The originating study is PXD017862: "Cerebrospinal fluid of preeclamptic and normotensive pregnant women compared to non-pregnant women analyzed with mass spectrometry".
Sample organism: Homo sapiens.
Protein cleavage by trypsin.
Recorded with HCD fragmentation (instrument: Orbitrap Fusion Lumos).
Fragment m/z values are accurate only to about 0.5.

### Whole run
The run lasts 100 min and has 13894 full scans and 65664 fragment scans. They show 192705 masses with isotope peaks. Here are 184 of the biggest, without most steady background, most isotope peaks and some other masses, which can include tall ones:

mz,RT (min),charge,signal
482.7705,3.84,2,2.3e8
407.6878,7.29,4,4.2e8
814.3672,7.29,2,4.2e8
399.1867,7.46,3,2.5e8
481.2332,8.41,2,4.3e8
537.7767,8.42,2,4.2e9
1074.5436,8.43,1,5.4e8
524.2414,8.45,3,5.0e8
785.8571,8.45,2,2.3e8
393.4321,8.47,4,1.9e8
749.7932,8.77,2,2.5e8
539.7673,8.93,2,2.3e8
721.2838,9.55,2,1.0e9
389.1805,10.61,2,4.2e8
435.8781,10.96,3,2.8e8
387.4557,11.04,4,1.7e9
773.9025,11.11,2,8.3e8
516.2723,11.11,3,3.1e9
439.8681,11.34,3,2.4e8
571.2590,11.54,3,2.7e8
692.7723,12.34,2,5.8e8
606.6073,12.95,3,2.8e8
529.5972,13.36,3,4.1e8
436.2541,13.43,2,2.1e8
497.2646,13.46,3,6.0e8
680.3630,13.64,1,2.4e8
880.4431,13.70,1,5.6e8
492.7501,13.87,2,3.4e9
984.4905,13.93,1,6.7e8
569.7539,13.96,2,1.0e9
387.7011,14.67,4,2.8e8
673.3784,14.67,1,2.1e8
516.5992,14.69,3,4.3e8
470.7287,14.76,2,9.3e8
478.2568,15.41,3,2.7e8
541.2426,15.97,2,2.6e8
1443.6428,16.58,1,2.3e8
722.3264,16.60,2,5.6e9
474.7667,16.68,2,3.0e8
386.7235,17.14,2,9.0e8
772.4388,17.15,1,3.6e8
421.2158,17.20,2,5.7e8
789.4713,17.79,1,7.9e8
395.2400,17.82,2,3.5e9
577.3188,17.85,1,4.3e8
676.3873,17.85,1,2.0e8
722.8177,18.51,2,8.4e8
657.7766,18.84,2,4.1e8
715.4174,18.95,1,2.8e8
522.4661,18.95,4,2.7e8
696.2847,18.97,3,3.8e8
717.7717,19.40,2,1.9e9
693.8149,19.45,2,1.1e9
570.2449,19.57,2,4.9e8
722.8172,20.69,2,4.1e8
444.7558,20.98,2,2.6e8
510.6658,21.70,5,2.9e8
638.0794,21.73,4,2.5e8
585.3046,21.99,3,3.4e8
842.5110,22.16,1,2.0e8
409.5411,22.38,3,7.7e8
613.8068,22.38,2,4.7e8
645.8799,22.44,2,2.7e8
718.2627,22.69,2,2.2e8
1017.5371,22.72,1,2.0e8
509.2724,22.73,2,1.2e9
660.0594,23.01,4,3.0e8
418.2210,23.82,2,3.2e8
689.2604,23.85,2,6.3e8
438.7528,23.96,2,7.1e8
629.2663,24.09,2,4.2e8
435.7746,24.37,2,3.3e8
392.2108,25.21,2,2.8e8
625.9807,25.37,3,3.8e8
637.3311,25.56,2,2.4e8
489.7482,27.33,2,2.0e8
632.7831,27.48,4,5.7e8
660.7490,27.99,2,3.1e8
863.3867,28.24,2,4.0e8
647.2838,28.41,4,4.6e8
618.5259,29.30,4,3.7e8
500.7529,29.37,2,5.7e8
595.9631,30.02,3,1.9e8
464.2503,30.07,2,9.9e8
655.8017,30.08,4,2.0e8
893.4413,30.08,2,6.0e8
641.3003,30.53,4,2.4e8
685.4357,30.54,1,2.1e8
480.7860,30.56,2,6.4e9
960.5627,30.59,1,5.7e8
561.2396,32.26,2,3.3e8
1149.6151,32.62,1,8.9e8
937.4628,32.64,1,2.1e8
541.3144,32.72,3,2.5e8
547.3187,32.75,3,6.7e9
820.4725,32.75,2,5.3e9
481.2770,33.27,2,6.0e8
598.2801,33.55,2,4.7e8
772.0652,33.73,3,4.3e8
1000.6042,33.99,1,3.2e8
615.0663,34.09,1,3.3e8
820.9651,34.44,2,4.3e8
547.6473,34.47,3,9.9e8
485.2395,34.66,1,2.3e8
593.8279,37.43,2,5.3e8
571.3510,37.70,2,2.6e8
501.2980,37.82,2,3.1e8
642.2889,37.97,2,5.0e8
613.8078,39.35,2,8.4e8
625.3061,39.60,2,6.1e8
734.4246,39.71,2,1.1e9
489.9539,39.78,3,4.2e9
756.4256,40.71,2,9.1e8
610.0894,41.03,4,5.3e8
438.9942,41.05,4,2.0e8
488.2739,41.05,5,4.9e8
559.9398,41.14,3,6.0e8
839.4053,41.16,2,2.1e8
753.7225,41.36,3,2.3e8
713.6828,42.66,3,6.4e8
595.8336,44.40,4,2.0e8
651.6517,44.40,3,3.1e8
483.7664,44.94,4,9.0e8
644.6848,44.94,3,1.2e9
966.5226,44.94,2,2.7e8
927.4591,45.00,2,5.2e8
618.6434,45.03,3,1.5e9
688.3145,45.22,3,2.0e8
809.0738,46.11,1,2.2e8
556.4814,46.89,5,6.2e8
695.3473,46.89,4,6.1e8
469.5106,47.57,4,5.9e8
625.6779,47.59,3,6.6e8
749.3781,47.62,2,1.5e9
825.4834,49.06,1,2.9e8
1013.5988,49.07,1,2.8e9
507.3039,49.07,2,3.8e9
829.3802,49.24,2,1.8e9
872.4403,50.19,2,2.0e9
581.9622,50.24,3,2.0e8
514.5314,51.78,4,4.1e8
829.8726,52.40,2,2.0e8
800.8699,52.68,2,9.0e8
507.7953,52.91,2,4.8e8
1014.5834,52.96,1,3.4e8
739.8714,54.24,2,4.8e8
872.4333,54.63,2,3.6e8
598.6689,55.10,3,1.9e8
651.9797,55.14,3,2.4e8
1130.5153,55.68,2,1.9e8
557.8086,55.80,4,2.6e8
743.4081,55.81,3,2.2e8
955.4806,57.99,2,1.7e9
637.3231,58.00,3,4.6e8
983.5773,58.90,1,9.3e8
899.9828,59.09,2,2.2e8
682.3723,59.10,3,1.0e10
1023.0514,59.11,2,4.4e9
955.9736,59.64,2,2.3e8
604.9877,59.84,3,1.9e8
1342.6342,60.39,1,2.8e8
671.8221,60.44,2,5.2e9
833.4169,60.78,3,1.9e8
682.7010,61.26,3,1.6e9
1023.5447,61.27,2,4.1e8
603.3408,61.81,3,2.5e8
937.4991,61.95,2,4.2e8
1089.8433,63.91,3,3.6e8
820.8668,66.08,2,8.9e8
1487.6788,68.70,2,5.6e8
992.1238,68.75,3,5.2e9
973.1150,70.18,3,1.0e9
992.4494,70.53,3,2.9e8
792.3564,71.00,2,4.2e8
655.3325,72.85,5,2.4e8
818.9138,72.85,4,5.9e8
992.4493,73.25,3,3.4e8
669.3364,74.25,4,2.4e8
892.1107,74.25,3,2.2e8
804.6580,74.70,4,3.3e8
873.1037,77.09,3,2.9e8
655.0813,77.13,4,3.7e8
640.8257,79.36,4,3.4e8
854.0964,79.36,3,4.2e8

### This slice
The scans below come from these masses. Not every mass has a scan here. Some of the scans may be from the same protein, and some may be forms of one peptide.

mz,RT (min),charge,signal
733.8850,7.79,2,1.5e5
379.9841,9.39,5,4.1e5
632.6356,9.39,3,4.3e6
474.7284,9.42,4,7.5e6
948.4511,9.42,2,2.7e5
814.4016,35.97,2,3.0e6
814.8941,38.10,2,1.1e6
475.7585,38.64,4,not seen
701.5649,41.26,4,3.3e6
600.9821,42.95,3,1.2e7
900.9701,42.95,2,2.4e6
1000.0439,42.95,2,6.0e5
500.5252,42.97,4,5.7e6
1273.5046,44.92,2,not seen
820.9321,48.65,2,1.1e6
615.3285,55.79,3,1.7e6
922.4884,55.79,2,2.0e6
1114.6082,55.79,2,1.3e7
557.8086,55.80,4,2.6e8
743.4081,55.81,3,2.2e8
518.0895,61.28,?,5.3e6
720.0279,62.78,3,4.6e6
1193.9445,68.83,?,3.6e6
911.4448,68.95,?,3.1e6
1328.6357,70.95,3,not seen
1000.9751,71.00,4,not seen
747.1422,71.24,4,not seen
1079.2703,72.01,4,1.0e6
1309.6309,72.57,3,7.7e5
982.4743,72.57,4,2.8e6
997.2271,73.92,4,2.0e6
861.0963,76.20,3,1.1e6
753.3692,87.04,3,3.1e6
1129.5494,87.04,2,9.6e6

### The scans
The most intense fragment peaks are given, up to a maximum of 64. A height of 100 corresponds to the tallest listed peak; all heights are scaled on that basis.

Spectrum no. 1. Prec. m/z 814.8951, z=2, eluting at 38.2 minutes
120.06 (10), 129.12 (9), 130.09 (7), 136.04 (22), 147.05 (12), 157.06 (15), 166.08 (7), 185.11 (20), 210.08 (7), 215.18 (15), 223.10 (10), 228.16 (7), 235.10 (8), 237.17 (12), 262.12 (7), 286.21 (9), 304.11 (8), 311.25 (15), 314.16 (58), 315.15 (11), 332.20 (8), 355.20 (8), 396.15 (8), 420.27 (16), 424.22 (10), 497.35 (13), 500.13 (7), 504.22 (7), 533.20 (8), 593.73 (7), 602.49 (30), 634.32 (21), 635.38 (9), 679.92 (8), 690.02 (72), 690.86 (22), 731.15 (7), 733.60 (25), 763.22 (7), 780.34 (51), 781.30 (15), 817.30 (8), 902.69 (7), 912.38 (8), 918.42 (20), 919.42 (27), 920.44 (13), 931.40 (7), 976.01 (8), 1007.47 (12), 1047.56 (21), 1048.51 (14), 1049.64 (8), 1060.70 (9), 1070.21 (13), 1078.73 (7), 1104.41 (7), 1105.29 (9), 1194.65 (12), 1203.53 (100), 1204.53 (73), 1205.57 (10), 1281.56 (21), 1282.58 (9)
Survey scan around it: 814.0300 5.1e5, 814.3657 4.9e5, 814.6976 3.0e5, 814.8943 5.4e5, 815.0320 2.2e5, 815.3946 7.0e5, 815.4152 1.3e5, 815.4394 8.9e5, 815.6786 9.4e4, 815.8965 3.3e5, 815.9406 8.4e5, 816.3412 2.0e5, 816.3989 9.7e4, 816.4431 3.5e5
Fragment annotation: 147.05 [y1+], 262.12 [y2+], 420.27 [y4+], 533.20 [y5+], 634.32 [y6+], 918.42 [y9+], 1047.56 [y10+], 1194.65 [y11+], 1281.56 [y12+], 690.02 [y13++], 129.12 [y1-H2O+], 223.10 [a2+], 120.06 [immonium F], 635.38 [y6+ M+1], 1048.51 [y10+ M+1], 1282.58 [y12+ M+1]
ID: YSPSFQ[Deamidated]GQVTISADK
Confidence: 55%
Close rivals: YSPSFQGQ[Deamidated]VTISADK [40%]
Positional isomers that this scan does not fully resolve.
From: Immunoglobulin heavy variable 5-51 (IGHV5-51, A0A0C4DH38)

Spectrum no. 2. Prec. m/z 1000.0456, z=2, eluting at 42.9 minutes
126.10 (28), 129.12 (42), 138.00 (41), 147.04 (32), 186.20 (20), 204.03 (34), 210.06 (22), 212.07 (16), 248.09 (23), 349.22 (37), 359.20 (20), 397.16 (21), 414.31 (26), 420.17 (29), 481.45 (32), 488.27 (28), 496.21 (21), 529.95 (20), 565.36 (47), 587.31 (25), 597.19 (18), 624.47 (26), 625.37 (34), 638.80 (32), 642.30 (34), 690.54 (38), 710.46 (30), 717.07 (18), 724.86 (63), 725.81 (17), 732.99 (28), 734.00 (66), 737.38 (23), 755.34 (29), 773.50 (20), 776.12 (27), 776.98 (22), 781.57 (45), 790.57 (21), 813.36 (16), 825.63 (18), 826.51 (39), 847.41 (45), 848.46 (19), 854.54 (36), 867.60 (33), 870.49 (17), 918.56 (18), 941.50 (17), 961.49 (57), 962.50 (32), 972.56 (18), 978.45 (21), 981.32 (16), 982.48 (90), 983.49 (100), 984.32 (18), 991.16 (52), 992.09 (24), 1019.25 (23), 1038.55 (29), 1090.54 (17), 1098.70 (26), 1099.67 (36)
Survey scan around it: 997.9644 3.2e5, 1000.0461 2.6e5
Fragment annotation: 147.04 [y1+], 248.09 [y2+], 349.22 [y3+], 420.17 [y4+], 870.49 [y8+], 941.50 [y9+], 1038.55 [y10+], 597.19 [b5+], 710.46 [b6+], 847.41 [b7+], 961.49 [b8+], 529.95 [b9++], 565.36 [b10++], 638.80 [b11++], 690.54 [b12++], 734.00 [b13++], 790.57 [b14++], 129.12 [y1-H2O+], 991.16 [parent-H2O++], 848.46 [b7+ M+1], 962.50 [b8+ M+1]
ID: VRVELLHNPAFCSLATTK
Confidence: 99%
From: Complement C3 (C3, P01024)

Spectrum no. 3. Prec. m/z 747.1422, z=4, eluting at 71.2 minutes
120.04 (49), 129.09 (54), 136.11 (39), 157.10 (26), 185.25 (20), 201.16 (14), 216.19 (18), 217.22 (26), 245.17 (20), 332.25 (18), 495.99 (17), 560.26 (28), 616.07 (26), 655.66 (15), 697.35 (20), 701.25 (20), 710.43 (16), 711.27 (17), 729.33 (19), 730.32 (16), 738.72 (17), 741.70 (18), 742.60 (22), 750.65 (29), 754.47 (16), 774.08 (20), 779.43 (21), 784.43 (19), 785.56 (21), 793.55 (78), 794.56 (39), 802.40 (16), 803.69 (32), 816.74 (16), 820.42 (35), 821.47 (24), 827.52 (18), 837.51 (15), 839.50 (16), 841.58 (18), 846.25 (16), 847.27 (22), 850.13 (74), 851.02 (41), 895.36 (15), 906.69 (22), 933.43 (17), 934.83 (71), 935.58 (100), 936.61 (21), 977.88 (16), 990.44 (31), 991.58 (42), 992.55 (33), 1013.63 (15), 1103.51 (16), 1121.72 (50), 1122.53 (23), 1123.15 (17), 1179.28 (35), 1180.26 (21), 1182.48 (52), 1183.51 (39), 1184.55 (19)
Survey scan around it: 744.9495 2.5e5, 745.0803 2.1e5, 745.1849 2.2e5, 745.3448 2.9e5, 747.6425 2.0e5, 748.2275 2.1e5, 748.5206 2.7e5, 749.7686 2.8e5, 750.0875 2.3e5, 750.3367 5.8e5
Fragment annotation: 839.50 [y6+], 1182.48 [y9+], 793.55 [y13++], 850.13 [y14++], 906.69 [y15++], 991.58 [y17++], 1121.72 [y19++], 1179.28 [y20++], 185.25 [b2+], 701.25 [b13++], 157.10 [a2+ or y1-H2O+], 934.83 [y16++ or y24+++], 120.04 [immonium F], 136.11 [immonium Y], 1183.51 [y9+ M+1]
ID: ALPFSIDPYLGIISTSKPMDYELMKR
Confidence: 98%
From: Protocadherin Fat 2 (FAT2, Q9NYQ8)

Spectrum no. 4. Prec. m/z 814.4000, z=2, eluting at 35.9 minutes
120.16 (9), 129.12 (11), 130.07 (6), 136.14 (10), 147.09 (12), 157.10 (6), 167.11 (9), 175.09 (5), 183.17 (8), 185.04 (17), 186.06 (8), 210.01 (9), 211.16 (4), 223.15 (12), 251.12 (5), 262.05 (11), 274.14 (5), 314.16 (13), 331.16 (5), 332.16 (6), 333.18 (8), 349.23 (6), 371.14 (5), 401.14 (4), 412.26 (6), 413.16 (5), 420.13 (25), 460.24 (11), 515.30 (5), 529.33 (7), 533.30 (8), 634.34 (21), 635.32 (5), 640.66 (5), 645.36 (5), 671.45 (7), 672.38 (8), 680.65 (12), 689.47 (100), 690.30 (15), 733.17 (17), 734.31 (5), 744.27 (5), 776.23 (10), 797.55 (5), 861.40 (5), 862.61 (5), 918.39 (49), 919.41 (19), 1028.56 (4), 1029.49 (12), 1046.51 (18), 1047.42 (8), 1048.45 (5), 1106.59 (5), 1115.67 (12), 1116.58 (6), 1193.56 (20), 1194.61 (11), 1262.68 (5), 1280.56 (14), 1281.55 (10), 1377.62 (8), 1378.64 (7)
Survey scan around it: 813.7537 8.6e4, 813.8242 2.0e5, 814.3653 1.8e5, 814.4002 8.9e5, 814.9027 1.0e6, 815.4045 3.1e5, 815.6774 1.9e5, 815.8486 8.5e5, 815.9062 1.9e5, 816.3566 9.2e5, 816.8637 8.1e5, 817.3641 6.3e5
Fragment annotation: 147.09 [y1+], 262.05 [y2+], 333.18 [y3+], 420.13 [y4+], 533.30 [y5+], 634.34 [y6+], 861.40 [y8+], 918.39 [y9+], 1046.51 [y10+], 1193.56 [y11+], 1280.56 [y12+], 640.66 [y12++], 1377.62 [y13+], 689.47 [y13++], 251.12 [b2+], 129.12 [y1-H2O+], 1028.56 [y10-H2O+], 1029.49 [y10-NH3+], 1262.68 [y12-H2O+], 223.15 [a2+], 733.17 [y14++ or y7+], 120.16 [immonium F], 635.32 [y6+ M+1], 919.41 [y9+ M+1], 1047.42 [y10+ M+1], 1194.61 [y11+ M+1], 1281.55 [y12+ M+1], 1378.64 [y13+ M+1]
ID: YSPSFQGQVTISADK
Confidence: 99%
From: Immunoglobulin heavy variable 5-51 (IGHV5-51, A0A0C4DH38)

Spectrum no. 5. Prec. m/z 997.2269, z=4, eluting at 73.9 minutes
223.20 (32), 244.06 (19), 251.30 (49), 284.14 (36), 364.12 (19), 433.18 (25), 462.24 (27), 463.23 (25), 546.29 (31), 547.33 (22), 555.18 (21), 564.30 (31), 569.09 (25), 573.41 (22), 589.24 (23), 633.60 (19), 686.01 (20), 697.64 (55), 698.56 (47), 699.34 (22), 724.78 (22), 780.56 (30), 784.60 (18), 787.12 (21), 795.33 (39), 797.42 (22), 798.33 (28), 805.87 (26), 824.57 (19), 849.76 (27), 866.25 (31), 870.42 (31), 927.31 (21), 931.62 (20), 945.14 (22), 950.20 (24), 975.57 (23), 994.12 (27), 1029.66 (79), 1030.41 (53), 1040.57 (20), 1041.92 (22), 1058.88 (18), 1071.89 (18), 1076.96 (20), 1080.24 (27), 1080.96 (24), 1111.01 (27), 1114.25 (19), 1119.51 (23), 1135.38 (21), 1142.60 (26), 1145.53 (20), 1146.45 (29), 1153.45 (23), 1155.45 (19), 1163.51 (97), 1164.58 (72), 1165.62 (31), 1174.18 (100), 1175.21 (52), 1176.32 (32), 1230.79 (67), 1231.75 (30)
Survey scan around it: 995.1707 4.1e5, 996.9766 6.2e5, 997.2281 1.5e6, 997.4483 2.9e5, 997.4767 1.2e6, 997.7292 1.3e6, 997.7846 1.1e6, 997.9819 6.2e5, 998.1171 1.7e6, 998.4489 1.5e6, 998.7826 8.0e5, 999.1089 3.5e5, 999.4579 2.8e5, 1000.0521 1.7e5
Fragment annotation: 462.24 [y3+], 589.24 [y9++], 824.57 [y13++], 1029.66 [y17++], 1080.24 [y18++], 1145.53 [y19++], 1174.18 [y20++], 1230.79 [y21++], 251.30 [b2+], 364.12 [b3+], 564.30 [b5+], 546.29 [b5-H2O+], 223.20 [a2+]
ID: HLIVTPSGC[Carbamidomethyl]GEQ[Deamidated]NMIGMTPTVIAVHYLDETEQWEK at M+1
Confidence: 85%
Close rivals: something else [15%]
From: Complement C3 (C3, P01024)

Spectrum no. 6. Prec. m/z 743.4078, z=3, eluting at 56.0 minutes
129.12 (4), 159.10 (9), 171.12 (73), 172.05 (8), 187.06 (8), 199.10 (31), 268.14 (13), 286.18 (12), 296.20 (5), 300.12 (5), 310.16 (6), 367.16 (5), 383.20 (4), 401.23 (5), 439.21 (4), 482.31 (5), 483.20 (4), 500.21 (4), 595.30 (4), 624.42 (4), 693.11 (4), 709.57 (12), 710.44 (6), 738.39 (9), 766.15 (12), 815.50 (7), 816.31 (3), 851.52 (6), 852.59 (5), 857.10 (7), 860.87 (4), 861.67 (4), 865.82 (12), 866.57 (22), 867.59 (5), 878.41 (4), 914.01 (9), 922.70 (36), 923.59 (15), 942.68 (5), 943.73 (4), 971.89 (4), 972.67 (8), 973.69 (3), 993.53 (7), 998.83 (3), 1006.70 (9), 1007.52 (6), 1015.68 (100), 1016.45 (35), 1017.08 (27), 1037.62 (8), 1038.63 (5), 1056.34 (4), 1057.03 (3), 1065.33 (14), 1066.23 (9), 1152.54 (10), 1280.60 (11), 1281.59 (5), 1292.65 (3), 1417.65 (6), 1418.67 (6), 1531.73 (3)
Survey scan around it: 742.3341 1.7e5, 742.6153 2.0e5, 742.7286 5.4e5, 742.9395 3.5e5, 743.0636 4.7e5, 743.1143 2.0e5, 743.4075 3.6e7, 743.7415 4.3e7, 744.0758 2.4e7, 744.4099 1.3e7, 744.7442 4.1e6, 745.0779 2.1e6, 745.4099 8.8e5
Fragment annotation: 310.16 [y2+], 439.21 [y3+], 624.42 [y5+], 738.39 [y6+], 851.52 [y7+], 1037.62 [y8+], 1152.54 [y9+], 1280.60 [y10+], 1417.65 [y11+], 709.57 [y11++], 766.15 [y12++], 815.50 [y13++], 865.82 [y14++], 922.70 [y15++], 1015.68 [y17++], 1065.33 [y18++], 199.10 [b2+], 286.18 [b3+], 129.12 [y1-H2O+], 857.10 [y14-H2O++], 1006.70 [y17-H2O++], 268.14 [b3-H2O+], 367.16 [b4-H2O+], 171.12 [a2+], 159.10 [immonium W], 1038.63 [y8+ M+1], 1281.59 [y10+ M+1], 1418.67 [y11+ M+1]
ID: VVSVLTVLHQDWLNGKEYK
Confidence: 99%
From: Immunoglobulin gamma-1 heavy chain (P0DOX5) (or a close relative)

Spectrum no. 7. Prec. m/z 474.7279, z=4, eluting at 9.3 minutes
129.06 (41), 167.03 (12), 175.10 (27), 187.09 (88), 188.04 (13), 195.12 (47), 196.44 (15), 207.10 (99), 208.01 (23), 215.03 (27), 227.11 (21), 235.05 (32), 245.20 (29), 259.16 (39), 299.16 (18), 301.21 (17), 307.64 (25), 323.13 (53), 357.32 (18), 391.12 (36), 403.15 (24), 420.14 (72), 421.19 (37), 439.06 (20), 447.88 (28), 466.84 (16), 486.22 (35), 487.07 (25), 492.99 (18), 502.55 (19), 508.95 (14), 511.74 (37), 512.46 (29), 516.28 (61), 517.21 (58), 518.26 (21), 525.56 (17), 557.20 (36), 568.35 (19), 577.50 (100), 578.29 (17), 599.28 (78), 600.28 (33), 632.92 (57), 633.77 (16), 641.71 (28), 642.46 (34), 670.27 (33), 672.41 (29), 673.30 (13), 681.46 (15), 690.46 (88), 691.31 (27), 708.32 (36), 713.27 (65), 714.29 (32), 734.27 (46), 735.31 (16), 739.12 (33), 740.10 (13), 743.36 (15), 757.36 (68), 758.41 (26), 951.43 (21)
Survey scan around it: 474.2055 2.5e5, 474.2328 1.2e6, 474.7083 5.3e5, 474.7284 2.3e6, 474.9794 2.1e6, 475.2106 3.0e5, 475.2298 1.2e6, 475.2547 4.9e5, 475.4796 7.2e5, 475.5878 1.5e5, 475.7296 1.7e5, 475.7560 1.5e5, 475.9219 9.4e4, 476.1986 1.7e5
Fragment annotation: 175.10 [y1+], 486.22 [y4+], 557.20 [y5+], 757.36 [y7+], 447.88 [y8++], 951.43 [y9+], 511.74 [y10++], 577.50 [y11++], 641.71 [y12++], 690.46 [y13++], 739.12 [y14++], 525.56 [y15+++], 195.12 [b2+], 323.13 [b3+], 420.14 [b4+], 259.16 [b5++], 307.64 [b6++], 743.36 [b7+], 681.46 [y13-H2O++], 403.15 [b4-NH3+], 167.03 [a2+], 568.35 [y11-H2O++ or y16+++], 670.27 [y6+ or b13++], 758.41 [y7+ M+1]
ID: GHQPPPEMAGHSLASSHR
Confidence: 99%
From: Calsyntenin-3 (CLSTN3, Q9BQT9)

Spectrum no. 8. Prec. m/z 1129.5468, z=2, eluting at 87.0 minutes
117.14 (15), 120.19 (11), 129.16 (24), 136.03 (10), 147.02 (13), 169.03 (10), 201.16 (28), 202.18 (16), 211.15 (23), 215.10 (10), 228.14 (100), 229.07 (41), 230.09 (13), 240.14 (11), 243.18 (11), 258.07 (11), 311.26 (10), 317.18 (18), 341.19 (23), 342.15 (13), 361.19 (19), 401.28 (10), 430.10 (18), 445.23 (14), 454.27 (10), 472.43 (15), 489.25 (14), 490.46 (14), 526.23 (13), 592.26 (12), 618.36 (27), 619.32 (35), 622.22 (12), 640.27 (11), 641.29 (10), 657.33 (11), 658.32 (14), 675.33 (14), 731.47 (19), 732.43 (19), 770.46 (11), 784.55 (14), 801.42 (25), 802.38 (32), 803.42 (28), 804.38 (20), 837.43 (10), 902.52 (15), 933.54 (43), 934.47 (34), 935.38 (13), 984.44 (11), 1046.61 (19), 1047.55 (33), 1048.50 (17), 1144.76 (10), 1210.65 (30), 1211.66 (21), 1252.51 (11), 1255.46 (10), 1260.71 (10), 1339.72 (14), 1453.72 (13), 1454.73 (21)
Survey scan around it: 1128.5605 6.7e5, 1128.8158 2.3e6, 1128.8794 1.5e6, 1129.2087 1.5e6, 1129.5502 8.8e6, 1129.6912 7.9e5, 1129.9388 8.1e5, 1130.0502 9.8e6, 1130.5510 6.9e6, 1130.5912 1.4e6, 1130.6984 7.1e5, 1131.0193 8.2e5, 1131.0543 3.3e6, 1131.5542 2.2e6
Fragment annotation: 147.02 [y1+], 361.19 [y3+], 619.32 [y5+], 732.43 [y6+], 803.42 [y7+], 1047.55 [y9+], 1210.65 [y10+], 1339.72 [y11+], 1454.73 [y12+], 801.42 [y13++], 228.14 [b2+], 341.19 [b3+], 657.33 [b6+], 804.38 [b7+], 129.16 [y1-H2O+], 243.18 [y2-NH3+], 211.15 [b2-NH3+], 640.27 [b6-NH3+], 120.19 [immonium F], 136.03 [immonium Y], 1211.66 [y10+ M+1]
ID: VQLSNDFDEYIMAIEQ[Deamidated]TIK
Confidence: 90%
From: Complement C3 (C3, P01024)

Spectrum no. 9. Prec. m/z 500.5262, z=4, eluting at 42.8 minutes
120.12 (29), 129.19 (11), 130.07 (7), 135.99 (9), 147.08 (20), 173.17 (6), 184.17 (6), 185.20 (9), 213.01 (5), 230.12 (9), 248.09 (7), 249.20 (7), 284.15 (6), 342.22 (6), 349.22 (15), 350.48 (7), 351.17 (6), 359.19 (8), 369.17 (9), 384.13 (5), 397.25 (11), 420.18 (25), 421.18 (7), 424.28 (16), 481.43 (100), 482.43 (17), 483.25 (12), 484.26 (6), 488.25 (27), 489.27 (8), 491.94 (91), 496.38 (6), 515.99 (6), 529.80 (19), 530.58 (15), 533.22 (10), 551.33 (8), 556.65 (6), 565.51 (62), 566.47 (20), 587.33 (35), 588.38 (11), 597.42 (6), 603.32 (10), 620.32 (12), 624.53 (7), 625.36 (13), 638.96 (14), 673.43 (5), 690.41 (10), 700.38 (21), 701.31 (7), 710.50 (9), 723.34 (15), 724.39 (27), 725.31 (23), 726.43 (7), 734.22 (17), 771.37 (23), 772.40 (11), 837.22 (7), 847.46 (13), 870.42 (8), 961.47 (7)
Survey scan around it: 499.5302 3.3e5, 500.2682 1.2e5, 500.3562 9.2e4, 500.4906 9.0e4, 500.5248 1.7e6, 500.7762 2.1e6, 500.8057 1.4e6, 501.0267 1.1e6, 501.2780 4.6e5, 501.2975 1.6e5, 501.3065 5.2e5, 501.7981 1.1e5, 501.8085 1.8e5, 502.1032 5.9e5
Same neutral mass as scan 2, in a different charge state and at about the same time. Shared peaks include scan 2's b10++, b11++, b12++, y1+, y2+, y3+, y4+ and y8+.
Fragment annotation: 147.08 [y1+], 248.09 [y2+], 349.22 [y3+], 420.18 [y4+], 533.22 [y5+], 620.32 [y6+], 723.34 [y7+], 870.42 [y8+], 597.42 [b5+], 710.50 [b6+], 847.46 [b7+], 424.28 [b7++], 961.47 [b8+], 481.43 [b8++], 529.80 [b9++], 565.51 [b10++], 638.96 [b11++], 690.41 [b12++], 230.12 [y2-H2O+], 603.32 [y6-NH3+], 120.12 [immonium F], 421.18 [y4+ M+1]
ID: VRVELLHNPAFCSLATTK
Confidence: 99%
From: Complement C3 (C3, P01024)

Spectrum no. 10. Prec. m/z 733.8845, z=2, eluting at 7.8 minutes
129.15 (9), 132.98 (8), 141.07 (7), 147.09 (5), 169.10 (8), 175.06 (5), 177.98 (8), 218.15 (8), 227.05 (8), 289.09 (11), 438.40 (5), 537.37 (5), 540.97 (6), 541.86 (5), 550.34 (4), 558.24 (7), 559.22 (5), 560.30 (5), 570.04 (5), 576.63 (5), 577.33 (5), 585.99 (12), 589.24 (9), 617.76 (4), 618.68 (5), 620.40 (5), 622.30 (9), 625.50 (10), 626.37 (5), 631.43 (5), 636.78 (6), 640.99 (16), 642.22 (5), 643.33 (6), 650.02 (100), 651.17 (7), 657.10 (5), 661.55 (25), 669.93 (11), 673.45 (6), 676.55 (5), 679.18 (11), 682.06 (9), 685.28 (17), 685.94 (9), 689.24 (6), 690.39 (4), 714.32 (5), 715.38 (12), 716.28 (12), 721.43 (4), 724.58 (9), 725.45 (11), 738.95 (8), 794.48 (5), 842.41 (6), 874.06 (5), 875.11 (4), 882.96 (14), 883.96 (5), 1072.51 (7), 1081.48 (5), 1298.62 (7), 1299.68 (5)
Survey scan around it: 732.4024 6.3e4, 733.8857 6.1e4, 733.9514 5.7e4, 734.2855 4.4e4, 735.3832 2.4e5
Fragment annotation: 147.09 [y1+], 218.15 [y2+], 558.24 [y5+], 714.32 [y6+], 842.41 [y7+], 1072.51 [y9+], 1298.62 [y11+], 650.02 [y11++], 685.28 [y12++], 169.10 [b2+], 129.15 [y1-H2O+], 640.99 [y11-H2O++], 141.07 [a2+], 625.50 [b11++ or b6+], 1299.68 [y11+ M+1]
ID: PAPETEKRPQDAK
Confidence: 99%
From: Complement C3 (C3, P01024)

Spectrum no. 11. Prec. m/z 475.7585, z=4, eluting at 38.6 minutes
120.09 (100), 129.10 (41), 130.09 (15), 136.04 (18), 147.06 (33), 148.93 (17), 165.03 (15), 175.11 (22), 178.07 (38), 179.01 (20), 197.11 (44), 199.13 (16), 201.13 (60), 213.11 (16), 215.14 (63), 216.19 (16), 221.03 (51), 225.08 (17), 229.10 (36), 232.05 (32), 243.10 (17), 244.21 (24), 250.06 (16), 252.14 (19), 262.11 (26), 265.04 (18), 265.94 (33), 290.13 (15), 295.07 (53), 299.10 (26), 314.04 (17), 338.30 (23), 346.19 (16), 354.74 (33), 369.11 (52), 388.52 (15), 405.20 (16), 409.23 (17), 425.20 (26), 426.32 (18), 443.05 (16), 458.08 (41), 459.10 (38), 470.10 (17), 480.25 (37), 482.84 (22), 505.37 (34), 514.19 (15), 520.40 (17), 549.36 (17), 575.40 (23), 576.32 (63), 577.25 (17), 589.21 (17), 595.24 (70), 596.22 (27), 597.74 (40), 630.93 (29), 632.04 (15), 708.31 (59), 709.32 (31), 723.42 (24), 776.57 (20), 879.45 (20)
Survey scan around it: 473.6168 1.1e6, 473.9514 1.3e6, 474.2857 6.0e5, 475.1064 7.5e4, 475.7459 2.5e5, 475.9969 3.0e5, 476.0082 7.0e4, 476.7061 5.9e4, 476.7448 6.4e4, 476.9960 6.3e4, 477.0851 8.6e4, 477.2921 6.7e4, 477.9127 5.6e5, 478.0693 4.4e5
Fragment annotation: 175.11 [y1+], 505.37 [y4+], 576.32 [y5+], 776.57 [y7+], 879.45 [y8+], 549.36 [y10++], 597.74 [y11++], 723.42 [y13++], 482.84 [y13+++], 229.10 [b2+], 201.13 [a2+], 120.09 [immonium F], 577.25 [y5+ M+1]
ID: VELLHNPAFCSLATTKR
Confidence: 99%
From: Complement C3 (C3, P01024)

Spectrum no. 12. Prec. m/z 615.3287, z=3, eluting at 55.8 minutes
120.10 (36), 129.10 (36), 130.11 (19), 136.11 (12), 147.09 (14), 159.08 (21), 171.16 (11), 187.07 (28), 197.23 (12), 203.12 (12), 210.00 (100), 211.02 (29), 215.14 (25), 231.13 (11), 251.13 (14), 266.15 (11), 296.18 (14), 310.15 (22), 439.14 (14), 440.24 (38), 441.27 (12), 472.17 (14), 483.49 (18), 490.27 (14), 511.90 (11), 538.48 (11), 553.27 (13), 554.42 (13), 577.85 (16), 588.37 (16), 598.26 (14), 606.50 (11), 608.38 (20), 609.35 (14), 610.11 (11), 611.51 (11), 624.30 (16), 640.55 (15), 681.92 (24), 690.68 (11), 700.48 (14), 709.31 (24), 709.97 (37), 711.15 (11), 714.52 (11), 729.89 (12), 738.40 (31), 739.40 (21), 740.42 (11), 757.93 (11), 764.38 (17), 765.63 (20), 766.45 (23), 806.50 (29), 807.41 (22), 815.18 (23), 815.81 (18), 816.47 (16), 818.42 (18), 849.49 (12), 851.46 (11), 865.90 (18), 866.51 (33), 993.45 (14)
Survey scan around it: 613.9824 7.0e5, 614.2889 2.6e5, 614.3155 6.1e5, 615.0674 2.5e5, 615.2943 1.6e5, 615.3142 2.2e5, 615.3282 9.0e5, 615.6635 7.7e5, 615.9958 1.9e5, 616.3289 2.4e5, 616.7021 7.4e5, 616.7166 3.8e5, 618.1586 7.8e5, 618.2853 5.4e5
Relative to scan 6, this peptide measures about 384.24 Da lighter. The two peak together, so the shorter may have broken off the longer in the ion source. The peaks in common include scan 6's y2+, y3+, y5+, y6+, y7+, y11++, y13++ and y14++.
Fragment annotation: 147.09 [y1+], 310.15 [y2+], 439.14 [y3+], 624.30 [y5+], 738.40 [y6+], 851.46 [y7+], 709.31 [y11++], 815.81 [y13++], 865.90 [y14++], 215.14 [b2+], 993.45 [b8+], 849.49 [b14++], 129.10 [y1-H2O+], 296.18 [b3-H2O+], 187.07 [a2+], 136.11 [immonium Y], 159.08 [immonium W]
ID: LTVLHQDWLNGKEYK
Confidence: 99%
From: Immunoglobulin gamma-1 heavy chain (P0DOX5) (or a close relative)

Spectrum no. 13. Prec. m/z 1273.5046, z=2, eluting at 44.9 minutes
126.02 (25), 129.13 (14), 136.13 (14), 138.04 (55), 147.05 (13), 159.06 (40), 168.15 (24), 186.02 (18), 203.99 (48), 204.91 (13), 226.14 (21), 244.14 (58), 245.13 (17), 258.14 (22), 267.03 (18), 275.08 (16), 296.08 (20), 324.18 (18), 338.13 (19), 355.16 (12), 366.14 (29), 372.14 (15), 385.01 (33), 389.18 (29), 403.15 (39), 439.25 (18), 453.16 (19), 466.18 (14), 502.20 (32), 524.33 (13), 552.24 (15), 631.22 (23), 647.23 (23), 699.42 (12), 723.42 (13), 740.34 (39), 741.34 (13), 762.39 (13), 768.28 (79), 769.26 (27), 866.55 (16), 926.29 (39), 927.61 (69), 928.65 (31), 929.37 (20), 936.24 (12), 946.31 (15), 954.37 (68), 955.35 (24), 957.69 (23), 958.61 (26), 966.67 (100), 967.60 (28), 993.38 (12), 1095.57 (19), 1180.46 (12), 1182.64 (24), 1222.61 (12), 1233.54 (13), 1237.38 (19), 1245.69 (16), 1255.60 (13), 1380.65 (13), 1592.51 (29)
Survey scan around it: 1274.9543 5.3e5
Fragment annotation: 147.05 [y1+], 275.08 [y2+], 389.18 [y3+], 647.23 [y5+], 762.39 [y6+], 993.38 [y8+], 1237.38 [y10+], 1592.51 [y13+], 958.61 [y15++], 403.15 [b3+], 502.20 [b4+], 631.22 [b5+], 768.28 [b6+], 954.37 [b7+], 1180.46 [b9+], 129.13 [y1-H2O+], 258.14 [y2-NH3+], 372.14 [y3-NH3+], 740.34 [a6+], 926.29 [a7+], 159.06 [immonium W], 769.26 [b6+ M+1], 955.35 [b7+ M+1]
ID: DTWVEHWPEEDECQDEENQK
Confidence: 99%
From: Complement C3 (C3, P01024)

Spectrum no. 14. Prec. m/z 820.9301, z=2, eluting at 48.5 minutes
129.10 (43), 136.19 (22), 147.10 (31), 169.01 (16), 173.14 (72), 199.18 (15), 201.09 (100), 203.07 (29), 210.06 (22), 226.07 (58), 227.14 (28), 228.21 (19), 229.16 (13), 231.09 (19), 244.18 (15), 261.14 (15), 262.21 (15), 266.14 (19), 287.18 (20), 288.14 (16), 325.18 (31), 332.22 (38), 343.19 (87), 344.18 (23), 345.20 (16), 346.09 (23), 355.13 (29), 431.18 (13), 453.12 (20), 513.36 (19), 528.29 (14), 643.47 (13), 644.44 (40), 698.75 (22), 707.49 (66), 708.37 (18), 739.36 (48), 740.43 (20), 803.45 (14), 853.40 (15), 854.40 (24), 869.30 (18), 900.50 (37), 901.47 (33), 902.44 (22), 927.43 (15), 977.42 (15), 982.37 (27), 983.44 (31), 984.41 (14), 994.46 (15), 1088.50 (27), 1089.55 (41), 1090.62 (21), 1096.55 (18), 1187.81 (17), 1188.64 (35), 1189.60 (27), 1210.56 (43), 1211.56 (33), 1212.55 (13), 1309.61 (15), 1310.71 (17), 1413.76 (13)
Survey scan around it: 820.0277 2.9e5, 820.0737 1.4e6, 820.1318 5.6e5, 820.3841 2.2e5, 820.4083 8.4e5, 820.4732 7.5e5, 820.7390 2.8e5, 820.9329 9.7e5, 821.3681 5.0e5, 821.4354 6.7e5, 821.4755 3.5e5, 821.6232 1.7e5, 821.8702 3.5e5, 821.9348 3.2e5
Fragment annotation: 147.10 [y1+], 343.19 [y3+], 513.36 [y5+], 739.36 [y7+], 854.40 [y8+], 983.44 [y9+], 1096.55 [y10+], 1210.56 [y11+], 1309.61 [y12+], 201.09 [b2+], 332.22 [b3+], 431.18 [b4+], 129.10 [y1-H2O+], 325.18 [y3-H2O+], 528.29 [b5-NH3+], 982.37 [b9-NH3+], 173.14 [a2+], 740.43 [y7+ M+1], 984.41 [y9+ M+1], 1211.56 [y11+ M+1]
ID: TVMVNIEN[Deamidated]PEGIPVK
Confidence: 90%
From: Complement C3 (C3, P01024)

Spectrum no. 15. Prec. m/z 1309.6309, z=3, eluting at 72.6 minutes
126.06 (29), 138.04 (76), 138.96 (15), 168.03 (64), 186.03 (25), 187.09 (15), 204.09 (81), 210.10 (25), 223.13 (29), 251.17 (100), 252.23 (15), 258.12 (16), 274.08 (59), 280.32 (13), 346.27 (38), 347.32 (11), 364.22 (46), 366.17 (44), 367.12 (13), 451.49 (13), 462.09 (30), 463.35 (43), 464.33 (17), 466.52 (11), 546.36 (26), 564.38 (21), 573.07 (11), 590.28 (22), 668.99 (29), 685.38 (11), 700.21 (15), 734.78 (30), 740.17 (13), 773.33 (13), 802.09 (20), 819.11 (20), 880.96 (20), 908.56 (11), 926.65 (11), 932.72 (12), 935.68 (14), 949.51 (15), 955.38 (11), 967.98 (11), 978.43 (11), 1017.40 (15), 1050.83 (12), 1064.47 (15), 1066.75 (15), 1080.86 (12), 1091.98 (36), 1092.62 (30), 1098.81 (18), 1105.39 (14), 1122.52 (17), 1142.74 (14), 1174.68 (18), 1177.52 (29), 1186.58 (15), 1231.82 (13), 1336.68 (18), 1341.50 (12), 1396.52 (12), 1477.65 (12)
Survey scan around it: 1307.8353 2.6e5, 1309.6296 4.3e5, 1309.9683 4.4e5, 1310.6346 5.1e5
Fragment annotation: 462.09 [y3+], 590.28 [y4+], 949.51 [y7+], 1064.47 [y8+], 1177.52 [y9+], 1477.65 [y11+], 880.96 [y14++], 251.17 [b2+], 126.06 [b2++], 364.22 [b3+], 463.35 [b4+], 564.38 [b5+], 908.56 [b9+], 1336.68 [b13+], 668.99 [b13++], 734.78 [b14++], 935.68 [b18++], 955.38 [b27+++], 258.12 [y2-H2O+], 346.27 [b3-H2O+], 546.36 [b5-H2O+], 926.65 [b18-H2O++], 223.13 [a2+], 464.33 [b4+ M+1]
ID: HLIVTPSGCGEQNMIGMTPTVIAVHYLDETEQWEK
Confidence: 99%
From: Complement C3 (C3, P01024)

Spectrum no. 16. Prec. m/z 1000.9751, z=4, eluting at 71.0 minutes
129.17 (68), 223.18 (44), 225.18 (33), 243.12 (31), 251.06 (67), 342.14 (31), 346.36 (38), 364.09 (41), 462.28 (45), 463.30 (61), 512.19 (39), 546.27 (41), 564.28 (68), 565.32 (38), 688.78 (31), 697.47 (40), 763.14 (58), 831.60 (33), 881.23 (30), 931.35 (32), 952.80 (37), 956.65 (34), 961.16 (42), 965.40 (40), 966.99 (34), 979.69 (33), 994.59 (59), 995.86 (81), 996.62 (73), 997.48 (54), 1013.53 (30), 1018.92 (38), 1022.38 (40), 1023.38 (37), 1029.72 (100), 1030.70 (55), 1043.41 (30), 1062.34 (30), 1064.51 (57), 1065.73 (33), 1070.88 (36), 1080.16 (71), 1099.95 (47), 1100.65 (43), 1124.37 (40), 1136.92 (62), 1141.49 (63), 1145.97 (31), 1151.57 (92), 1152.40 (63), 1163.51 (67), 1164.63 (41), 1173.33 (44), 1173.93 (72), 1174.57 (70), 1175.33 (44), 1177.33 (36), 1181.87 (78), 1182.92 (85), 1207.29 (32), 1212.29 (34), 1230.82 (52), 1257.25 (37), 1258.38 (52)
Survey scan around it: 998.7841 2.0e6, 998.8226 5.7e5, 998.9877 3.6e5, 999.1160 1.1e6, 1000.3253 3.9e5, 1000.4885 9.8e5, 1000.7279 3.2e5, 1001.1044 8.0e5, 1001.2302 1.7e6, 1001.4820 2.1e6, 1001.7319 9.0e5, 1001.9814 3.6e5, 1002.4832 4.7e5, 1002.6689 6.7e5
Fragment annotation: 462.28 [y3+], 1064.51 [y8+], 1029.72 [y17++], 1080.16 [y18++], 251.06 [b2+], 364.09 [b3+], 463.30 [b4+], 564.28 [b5+], 965.40 [b9+], 1022.38 [b10+], 1151.57 [b11+], 697.47 [b13++], 763.14 [b14++], 223.18 [a2+], 1062.34 [b20-H2O++ or b20-NH3++], 1177.33 [b22++ or y9+], 1152.40 [b11+ M+1]
ID: HLIVTPSGC[Carbamidomethyl]GEQNMIGM[Oxidation]TPTVIAVHYLDETEQWEK at M+1
Confidence: 25%
Close rivals: HLIVTPSGC[Carbamidomethyl]GEQNM[Oxidation]IGMTPTVIAVHYLDETEQ[Deamidated]WEK [25%]; HLIVTPSGC[Carbamidomethyl]GEQ[Deamidated]NMIGM[Oxidation]TPTVIAVHYLDETEQWEK [15%]; HLIVTPSGC[Carbamidomethyl]GEQN[Deamidated]MIGM[Oxidation]TPTVIAVHYLDETEQWEK [15%]; something else [20%]
From: Complement C3 (C3, P01024), if the peptide is right

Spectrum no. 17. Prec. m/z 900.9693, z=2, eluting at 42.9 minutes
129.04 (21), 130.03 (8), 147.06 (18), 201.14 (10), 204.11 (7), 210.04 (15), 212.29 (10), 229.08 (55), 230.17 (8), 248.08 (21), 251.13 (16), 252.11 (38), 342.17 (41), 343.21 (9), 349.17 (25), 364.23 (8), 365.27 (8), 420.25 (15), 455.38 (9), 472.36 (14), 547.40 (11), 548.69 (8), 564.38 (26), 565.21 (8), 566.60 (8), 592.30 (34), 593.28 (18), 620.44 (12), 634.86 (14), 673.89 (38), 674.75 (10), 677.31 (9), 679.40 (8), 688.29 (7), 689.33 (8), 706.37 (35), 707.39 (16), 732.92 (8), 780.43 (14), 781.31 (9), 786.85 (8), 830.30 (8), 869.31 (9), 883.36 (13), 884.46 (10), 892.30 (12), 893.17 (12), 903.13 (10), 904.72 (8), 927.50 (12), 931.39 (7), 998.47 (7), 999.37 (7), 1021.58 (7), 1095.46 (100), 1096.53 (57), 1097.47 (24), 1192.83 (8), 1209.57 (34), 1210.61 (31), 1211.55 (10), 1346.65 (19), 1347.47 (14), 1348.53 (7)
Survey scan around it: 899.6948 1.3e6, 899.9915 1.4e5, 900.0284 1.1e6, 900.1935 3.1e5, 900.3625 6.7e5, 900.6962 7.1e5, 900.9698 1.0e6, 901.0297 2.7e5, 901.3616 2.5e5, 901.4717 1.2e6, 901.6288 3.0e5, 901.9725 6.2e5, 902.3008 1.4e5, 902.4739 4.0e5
Compared with scan 11, the neutral mass is about 99.08 Da lighter. The peaks in common include scan 11's b2+. Moved by the same mass, divided by the ion's charge: scan 11's y8+ to 780.43 (y7+ here), y13++ to 673.89 (y12++ here).
Fragment annotation: 147.06 [y1+], 248.08 [y2+], 349.17 [y3+], 420.25 [y4+], 620.44 [y6+], 780.43 [y7+], 927.50 [y8+], 998.47 [y9+], 1095.46 [y10+], 1209.57 [y11+], 1346.65 [y12+], 673.89 [y12++], 786.85 [y14++], 229.08 [b2+], 342.17 [b3+], 592.30 [b5+], 706.37 [b6+], 1021.58 [b9+], 634.86 [b11++], 129.04 [y1-H2O+], 688.29 [b6-H2O+], 689.33 [b6-NH3+], 201.14 [a2+], 564.38 [a5+], 455.38 [b4+ or y8-H2O++], 707.39 [b6+ M+1], 1096.53 [y10+ M+1], 1210.61 [y11+ M+1], 1347.47 [y12+ M+1]
ID: VELLHNPAFC[Carbamidomethyl]SLATTK
Confidence: 99%
From: Complement C3 (C3, P01024)

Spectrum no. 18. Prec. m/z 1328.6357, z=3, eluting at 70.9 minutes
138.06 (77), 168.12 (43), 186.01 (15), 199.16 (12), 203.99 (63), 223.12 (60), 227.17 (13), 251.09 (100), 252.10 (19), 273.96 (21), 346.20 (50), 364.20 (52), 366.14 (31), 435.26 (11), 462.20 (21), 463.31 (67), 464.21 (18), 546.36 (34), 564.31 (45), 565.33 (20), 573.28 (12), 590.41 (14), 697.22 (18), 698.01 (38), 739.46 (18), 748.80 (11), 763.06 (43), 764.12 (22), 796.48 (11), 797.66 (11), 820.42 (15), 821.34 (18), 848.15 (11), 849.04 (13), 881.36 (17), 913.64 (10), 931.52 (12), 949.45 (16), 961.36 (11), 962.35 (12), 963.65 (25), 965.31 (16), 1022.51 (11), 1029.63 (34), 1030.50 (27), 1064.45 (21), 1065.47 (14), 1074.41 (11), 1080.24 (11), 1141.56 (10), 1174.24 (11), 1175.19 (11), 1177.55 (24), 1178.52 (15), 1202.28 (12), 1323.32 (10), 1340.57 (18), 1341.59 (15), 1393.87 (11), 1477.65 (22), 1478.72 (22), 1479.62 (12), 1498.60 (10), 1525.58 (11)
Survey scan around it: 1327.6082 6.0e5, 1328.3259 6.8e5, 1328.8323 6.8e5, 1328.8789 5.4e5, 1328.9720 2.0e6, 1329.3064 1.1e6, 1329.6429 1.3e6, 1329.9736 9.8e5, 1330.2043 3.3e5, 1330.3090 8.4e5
Compared with scan 15, this peptide measures about 57.01 Da heavier. Shared peaks include scan 15's b4+, b5+, y3+, y4+, y7+, y8+, y9+ and y11+. Moved by the same mass, divided by the ion's charge: scan 15's b13++ to 697.22, b14++ to 763.06.
Fragment annotation: 462.20 [y3+], 590.41 [y4+], 820.42 [y6+], 949.45 [y7+], 1064.45 [y8+], 1177.55 [y9+], 1340.57 [y10+], 1477.65 [y11+], 739.46 [y11++], 1029.63 [y17++], 1080.24 [y18++], 1174.24 [y20++], 251.09 [b2+], 364.20 [b3+], 463.31 [b4+], 564.31 [b5+], 1022.51 [b10+], 697.22 [b13++], 763.06 [b14++], 848.15 [b16++], 913.64 [b17++], 573.28 [y4-NH3+], 346.20 [b3-H2O+], 546.36 [b5-H2O+], 223.12 [a2+], 435.26 [a4+], 464.21 [b4+ M+1], 565.33 [b5+ M+1], 1065.47 [y8+ M+1], 1178.52 [y9+ M+1], 1341.59 [y10+ M+1], 1478.72 [y11+ M+1]
ID: HLIVTPSGC[Carbamidomethyl]GEQNMIGMTPTVIAVHYLDETEQWEK
Confidence: 99%
From: Complement C3 (C3, P01024)

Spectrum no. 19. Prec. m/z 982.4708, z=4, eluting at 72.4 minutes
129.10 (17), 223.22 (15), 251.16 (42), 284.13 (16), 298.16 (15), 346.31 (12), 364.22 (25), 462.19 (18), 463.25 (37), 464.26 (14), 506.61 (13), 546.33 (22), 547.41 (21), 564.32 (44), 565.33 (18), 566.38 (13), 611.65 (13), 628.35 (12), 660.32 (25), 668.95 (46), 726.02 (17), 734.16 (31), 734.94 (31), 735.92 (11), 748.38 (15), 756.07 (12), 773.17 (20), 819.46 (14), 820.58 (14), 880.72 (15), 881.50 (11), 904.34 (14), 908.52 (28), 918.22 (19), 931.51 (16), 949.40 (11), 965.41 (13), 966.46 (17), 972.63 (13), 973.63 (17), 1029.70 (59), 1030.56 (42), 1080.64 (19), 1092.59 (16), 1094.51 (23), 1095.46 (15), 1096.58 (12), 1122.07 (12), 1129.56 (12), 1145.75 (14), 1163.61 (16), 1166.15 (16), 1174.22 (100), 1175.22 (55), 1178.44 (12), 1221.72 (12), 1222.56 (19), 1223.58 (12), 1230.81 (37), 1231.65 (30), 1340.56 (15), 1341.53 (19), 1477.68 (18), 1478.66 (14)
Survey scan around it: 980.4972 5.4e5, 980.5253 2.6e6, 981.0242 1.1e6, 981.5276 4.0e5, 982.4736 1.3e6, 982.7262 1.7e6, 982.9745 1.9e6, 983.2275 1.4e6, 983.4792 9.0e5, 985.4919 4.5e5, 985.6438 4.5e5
Same neutral mass as scan 15, in a different charge state and at about the same time. Shared peaks include scan 15's b3+, b4+, b5+, b9+, b13++, y3+, y7+ and y11+.
Fragment annotation: 462.19 [y3+], 949.40 [y7+], 1340.56 [y10+], 1477.68 [y11+], 1029.70 [y17++], 1145.75 [y19++], 1174.22 [y20++], 1230.81 [y21++], 1122.07 [y30+++], 251.16 [b2+], 364.22 [b3+], 463.25 [b4+], 564.32 [b5+], 748.38 [b7+], 908.52 [b9+], 965.41 [b10+], 1094.51 [b11+], 1222.56 [b12+], 668.95 [b13++], 734.16 [b14++], 819.46 [b16++], 129.10 [y1-H2O+], 1221.72 [y21-H2O++], 346.31 [b3-H2O+], 546.33 [b5-H2O+], 223.22 [a2+ or b4-H2O++], 464.26 [b4+ M+1], 565.33 [b5+ M+1], 1095.46 [b11+ M+1], 1223.58 [b12+ M+1], 1478.66 [y11+ M+1]
ID: HLIVTPSGCGEQNMIGMTPTVIAVHYLDETEQWEK
Confidence: 99%
From: Complement C3 (C3, P01024)

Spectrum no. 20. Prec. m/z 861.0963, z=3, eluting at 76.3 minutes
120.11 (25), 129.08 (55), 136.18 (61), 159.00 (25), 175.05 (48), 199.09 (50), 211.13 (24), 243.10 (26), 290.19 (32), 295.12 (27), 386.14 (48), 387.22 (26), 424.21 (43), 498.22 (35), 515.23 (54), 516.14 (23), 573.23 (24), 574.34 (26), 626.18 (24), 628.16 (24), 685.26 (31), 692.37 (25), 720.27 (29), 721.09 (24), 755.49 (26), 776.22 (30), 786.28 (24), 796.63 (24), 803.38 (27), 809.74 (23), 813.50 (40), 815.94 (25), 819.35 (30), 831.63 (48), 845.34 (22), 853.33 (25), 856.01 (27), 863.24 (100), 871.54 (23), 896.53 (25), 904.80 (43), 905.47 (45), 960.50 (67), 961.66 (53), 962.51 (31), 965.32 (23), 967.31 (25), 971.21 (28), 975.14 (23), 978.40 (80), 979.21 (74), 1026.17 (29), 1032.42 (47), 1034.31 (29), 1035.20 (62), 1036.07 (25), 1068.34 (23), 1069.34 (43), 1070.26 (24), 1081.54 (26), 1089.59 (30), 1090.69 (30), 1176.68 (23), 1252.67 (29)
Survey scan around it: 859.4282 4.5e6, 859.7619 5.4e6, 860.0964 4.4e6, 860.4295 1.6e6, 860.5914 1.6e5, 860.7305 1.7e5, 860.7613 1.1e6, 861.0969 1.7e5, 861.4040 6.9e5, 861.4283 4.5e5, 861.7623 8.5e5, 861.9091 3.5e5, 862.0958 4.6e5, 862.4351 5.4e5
Fragment annotation: 175.05 [y1+], 515.23 [y5+], 776.22 [y14++], 904.80 [y16++], 978.40 [y17++], 573.23 [b10++], 960.50 [b17++], 1034.31 [b18++], 803.38 [b22+++], 1081.54 [b19-H2O++], 120.11 [immonium F], 516.14 [y5+ M+1]
ID: Q[Deamidated]KPDGVFQEDAPVIHQEM[Oxidation]IGGLR
Confidence: 45%
Close rivals: QKPDGVFQ[Deamidated]EDAPVIHQEM[Oxidation]IGGLR [5%]; something else [50%]
Positional isomers that this scan does not fully resolve.
From: Complement C3 (C3, P01024), if the peptide is right

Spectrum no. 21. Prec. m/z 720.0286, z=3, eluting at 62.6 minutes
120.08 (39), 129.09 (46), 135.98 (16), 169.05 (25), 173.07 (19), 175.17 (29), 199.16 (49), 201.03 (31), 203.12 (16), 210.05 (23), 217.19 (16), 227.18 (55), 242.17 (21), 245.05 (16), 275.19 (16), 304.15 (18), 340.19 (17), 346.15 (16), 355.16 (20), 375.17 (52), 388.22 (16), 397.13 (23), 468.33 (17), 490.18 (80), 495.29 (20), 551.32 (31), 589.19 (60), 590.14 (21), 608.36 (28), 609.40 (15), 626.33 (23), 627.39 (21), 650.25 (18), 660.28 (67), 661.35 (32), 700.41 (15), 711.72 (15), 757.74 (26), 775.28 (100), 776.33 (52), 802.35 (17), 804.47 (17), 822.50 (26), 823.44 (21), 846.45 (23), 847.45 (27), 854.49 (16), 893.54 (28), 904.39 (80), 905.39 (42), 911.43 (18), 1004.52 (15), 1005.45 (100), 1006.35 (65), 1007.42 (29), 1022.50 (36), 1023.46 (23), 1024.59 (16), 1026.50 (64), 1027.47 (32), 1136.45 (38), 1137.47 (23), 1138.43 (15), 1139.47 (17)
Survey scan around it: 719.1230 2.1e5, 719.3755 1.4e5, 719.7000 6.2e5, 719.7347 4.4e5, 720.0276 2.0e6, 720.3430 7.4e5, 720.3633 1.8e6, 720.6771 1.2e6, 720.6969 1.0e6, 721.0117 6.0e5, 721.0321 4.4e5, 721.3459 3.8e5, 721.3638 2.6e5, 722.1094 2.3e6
Fragment annotation: 175.17 [y1+], 304.15 [y2+], 375.17 [y3+], 490.18 [y4+], 589.19 [y5+], 660.28 [y6+], 775.28 [y7+], 388.22 [y7++], 904.39 [y8+], 1005.45 [y9+], 1136.45 [y10+], 227.18 [b2+], 340.19 [b3+], 468.33 [b4+], 626.33 [b6+], 822.50 [b8+], 893.54 [b9+], 1022.50 [b10+], 608.36 [b6-H2O+], 804.47 [b8-H2O+], 1004.52 [b10-H2O+], 199.16 [a2+], 590.14 [y5+ M+1], 661.35 [y6+ M+1], 776.33 [y7+ M+1], 905.39 [y8+ M+1], 1006.35 [y9+ M+1], 1023.46 [b10+ M+1], 1137.47 [y10+ M+1]
ID: ILLQGTPVAQ[Deamidated]MTEDAVDAER
Confidence: 90%
From: Complement C3 (C3, P01024)

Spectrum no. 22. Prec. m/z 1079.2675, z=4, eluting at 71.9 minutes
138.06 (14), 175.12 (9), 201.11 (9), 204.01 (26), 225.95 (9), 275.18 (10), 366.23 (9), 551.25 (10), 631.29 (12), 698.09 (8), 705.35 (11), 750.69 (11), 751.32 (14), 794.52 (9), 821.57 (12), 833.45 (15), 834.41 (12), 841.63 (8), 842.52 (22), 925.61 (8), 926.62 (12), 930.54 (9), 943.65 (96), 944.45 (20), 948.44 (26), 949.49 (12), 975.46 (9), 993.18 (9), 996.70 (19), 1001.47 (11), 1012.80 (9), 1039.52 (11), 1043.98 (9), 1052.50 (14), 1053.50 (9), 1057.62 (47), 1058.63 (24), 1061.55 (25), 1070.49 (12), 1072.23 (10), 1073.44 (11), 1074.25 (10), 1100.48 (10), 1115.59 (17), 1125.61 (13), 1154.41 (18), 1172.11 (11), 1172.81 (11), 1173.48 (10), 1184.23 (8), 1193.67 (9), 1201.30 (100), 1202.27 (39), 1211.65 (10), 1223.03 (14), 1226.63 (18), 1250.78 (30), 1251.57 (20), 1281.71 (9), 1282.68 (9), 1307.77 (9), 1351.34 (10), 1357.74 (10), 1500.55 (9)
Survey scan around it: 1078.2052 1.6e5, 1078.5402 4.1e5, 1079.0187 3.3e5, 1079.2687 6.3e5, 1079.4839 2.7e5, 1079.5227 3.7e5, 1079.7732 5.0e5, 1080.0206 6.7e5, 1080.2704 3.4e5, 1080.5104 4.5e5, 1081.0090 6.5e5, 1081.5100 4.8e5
Fragment annotation: 175.12 [y1+], 631.29 [y5+], 833.45 [y7+], 948.44 [y8+], 1061.55 [y9+], 943.65 [y16++], 1057.62 [y18++], 1172.81 [y20++], 1201.30 [y21++], 1250.78 [y22++], 1039.52 [b9+], 1154.41 [b10+], 1211.65 [b11+], 1500.55 [b13+], 1100.48 [b20++], 1357.74 [y12-NH3+], 201.11 [b2-H2O+], 949.49 [y8+ M+1]
ID: MSDEIVHNLDGC[Carbamidomethyl]EISLVGDDLDPERESLLLDTTSLQQR at M+1
Confidence: 55%
Close rivals: something else [45%]
From: Calsyntenin-3 (CLSTN3, Q9BQT9), if the peptide is right

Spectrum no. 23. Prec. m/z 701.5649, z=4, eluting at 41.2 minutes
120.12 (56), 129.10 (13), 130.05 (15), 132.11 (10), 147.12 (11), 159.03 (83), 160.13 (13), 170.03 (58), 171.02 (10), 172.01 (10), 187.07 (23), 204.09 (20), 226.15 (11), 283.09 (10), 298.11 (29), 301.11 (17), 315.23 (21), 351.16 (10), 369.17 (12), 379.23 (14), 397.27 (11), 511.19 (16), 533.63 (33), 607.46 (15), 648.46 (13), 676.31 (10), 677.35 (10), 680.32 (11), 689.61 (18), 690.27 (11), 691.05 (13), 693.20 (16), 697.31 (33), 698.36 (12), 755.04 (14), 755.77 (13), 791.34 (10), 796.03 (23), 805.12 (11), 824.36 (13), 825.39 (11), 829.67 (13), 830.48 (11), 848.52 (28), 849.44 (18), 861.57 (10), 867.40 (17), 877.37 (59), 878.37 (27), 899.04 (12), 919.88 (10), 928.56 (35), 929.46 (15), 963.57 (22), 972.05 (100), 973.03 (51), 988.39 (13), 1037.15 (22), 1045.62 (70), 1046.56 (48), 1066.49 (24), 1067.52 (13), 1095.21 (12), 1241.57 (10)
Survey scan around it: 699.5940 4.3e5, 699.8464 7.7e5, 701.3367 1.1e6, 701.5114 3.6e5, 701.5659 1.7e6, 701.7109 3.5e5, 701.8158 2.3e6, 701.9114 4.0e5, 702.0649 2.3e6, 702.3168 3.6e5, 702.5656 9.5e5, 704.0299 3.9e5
Fragment annotation: 147.12 [y1+], 677.35 [y5+], 791.34 [y6+], 1241.57 [y10+], 690.27 [y11++], 805.12 [y13++], 848.52 [y14++], 972.05 [y16++], 1045.62 [y17++], 1095.21 [y18++], 315.23 [b2+], 861.57 [b7+], 129.10 [y1-H2O+], 130.05 [y1-NH3+], 298.11 [b2-NH3+], 755.77 [y12++ or b19+++], 928.56 [y7+ or y15++], 120.12 [immonium F], 159.03 [immonium W]
ID: WQQ[Deamidated]GNVFSC[Carbamidomethyl]SVMHEALHNHYTQ[Deamidated]K
Confidence: 40%
Close rivals: WQQGN[Deamidated]VFSC[Carbamidomethyl]SVMHEALHNHYTQ[Deamidated]K [25%]; WQQ[Deamidated]GNVFSC[Carbamidomethyl]SVMHEALHN[Deamidated]HYTQK [20%]; WQQGN[Deamidated]VFSC[Carbamidomethyl]SVMHEALHN[Deamidated]HYTQK [10%]
Positional isomers that this scan does not fully resolve.
From: Immunoglobulin gamma-1 heavy chain (P0DOX5) (or a close relative)

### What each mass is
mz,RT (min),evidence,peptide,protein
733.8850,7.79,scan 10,PAPETEKRPQDAK,C3
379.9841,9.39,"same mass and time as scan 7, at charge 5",GHQPPPEMAGHSLASSHR,CLSTN3
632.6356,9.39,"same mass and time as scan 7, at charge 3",GHQPPPEMAGHSLASSHR,CLSTN3
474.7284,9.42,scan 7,GHQPPPEMAGHSLASSHR,CLSTN3
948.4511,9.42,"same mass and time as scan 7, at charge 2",GHQPPPEMAGHSLASSHR,CLSTN3
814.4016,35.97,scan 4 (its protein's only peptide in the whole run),YSPSFQGQVTISADK,IGHV5-51 (rests on one peptide)
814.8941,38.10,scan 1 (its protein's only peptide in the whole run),YSPSFQ[Deamidated]GQVTISADK (site uncertain),IGHV5-51 (rests on one peptide)
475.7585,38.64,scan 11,VELLHNPAFCSLATTKR,C3
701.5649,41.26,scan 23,WQQ[Deamidated]GNVFSC[Carbamidomethyl]SVMHEALHNHYTQ[Deamidated]K (site uncertain),Immunoglobulin gamma-1 heavy chain (P0DOX5) (or a close relative)
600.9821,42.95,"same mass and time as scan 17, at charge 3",VELLHNPAFC[Carbamidomethyl]SLATTK,C3
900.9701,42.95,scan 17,VELLHNPAFC[Carbamidomethyl]SLATTK,C3
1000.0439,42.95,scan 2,VRVELLHNPAFCSLATTK,C3
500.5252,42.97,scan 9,VRVELLHNPAFCSLATTK,C3
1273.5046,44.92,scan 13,DTWVEHWPEEDECQDEENQK,C3
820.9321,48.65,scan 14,TVMVNIEN[Deamidated]PEGIPVK,C3
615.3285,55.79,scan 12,LTVLHQDWLNGKEYK,Immunoglobulin gamma-1 heavy chain (P0DOX5) (or a close relative)
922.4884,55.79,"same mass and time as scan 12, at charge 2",LTVLHQDWLNGKEYK,Immunoglobulin gamma-1 heavy chain (P0DOX5) (or a close relative)
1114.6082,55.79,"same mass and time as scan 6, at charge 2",VVSVLTVLHQDWLNGKEYK,Immunoglobulin gamma-1 heavy chain (P0DOX5) (or a close relative)
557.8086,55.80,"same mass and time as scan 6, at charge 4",VVSVLTVLHQDWLNGKEYK,Immunoglobulin gamma-1 heavy chain (P0DOX5) (or a close relative)
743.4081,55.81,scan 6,VVSVLTVLHQDWLNGKEYK,Immunoglobulin gamma-1 heavy chain (P0DOX5) (or a close relative)
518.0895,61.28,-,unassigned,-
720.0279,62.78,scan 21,ILLQGTPVAQ[Deamidated]MTEDAVDAER,C3
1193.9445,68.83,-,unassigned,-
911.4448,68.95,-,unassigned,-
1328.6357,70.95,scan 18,HLIVTPSGC[Carbamidomethyl]GEQNMIGMTPTVIAVHYLDETEQWEK,C3
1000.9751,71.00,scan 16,HLIVTPSGC[Carbamidomethyl]GEQNMIGM[Oxidation]TPTVIAVHYLDETEQWEK at M+1 (only a guess),"C3, if the peptide is right"
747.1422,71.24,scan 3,ALPFSIDPYLGIISTSKPMDYELMKR,FAT2
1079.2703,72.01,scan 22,MSDEIVHNLDGC[Carbamidomethyl]EISLVGDDLDPERESLLLDTTSLQQR at M+1 (uncertain),"CLSTN3, if the peptide is right"
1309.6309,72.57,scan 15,HLIVTPSGCGEQNMIGMTPTVIAVHYLDETEQWEK,C3
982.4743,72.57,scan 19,HLIVTPSGCGEQNMIGMTPTVIAVHYLDETEQWEK,C3
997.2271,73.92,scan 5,HLIVTPSGC[Carbamidomethyl]GEQ[Deamidated]NMIGMTPTVIAVHYLDETEQWEK at M+1,C3
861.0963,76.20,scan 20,Q[Deamidated]KPDGVFQEDAPVIHQEM[Oxidation]IGGLR (only a guess),"C3, if the peptide is right"
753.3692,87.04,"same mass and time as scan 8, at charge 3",VQLSNDFDEYIMAIEQ[Deamidated]TIK,C3
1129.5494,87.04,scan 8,VQLSNDFDEYIMAIEQ[Deamidated]TIK,C3

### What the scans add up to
- Scans 2, 5, 8, 9, 10, 11, 13, 14, 15, 17, 18, 19 and 21: 9 peptides of Complement C3 (C3, P01024). These scans cover residues 162-176, 862-880, 980-999, 1002-1036, 1369-1381, 1552-1570 and 1625-1644 of its 1663 residues. Scans 16 and 20 may belong here too.
- Scans 6, 12 and 23: 3 peptides of Immunoglobulin gamma-1 heavy chain (P0DOX5). These scans cover residues 304-322 and 419-441 of its 449 residues. Each could also come from a close relative.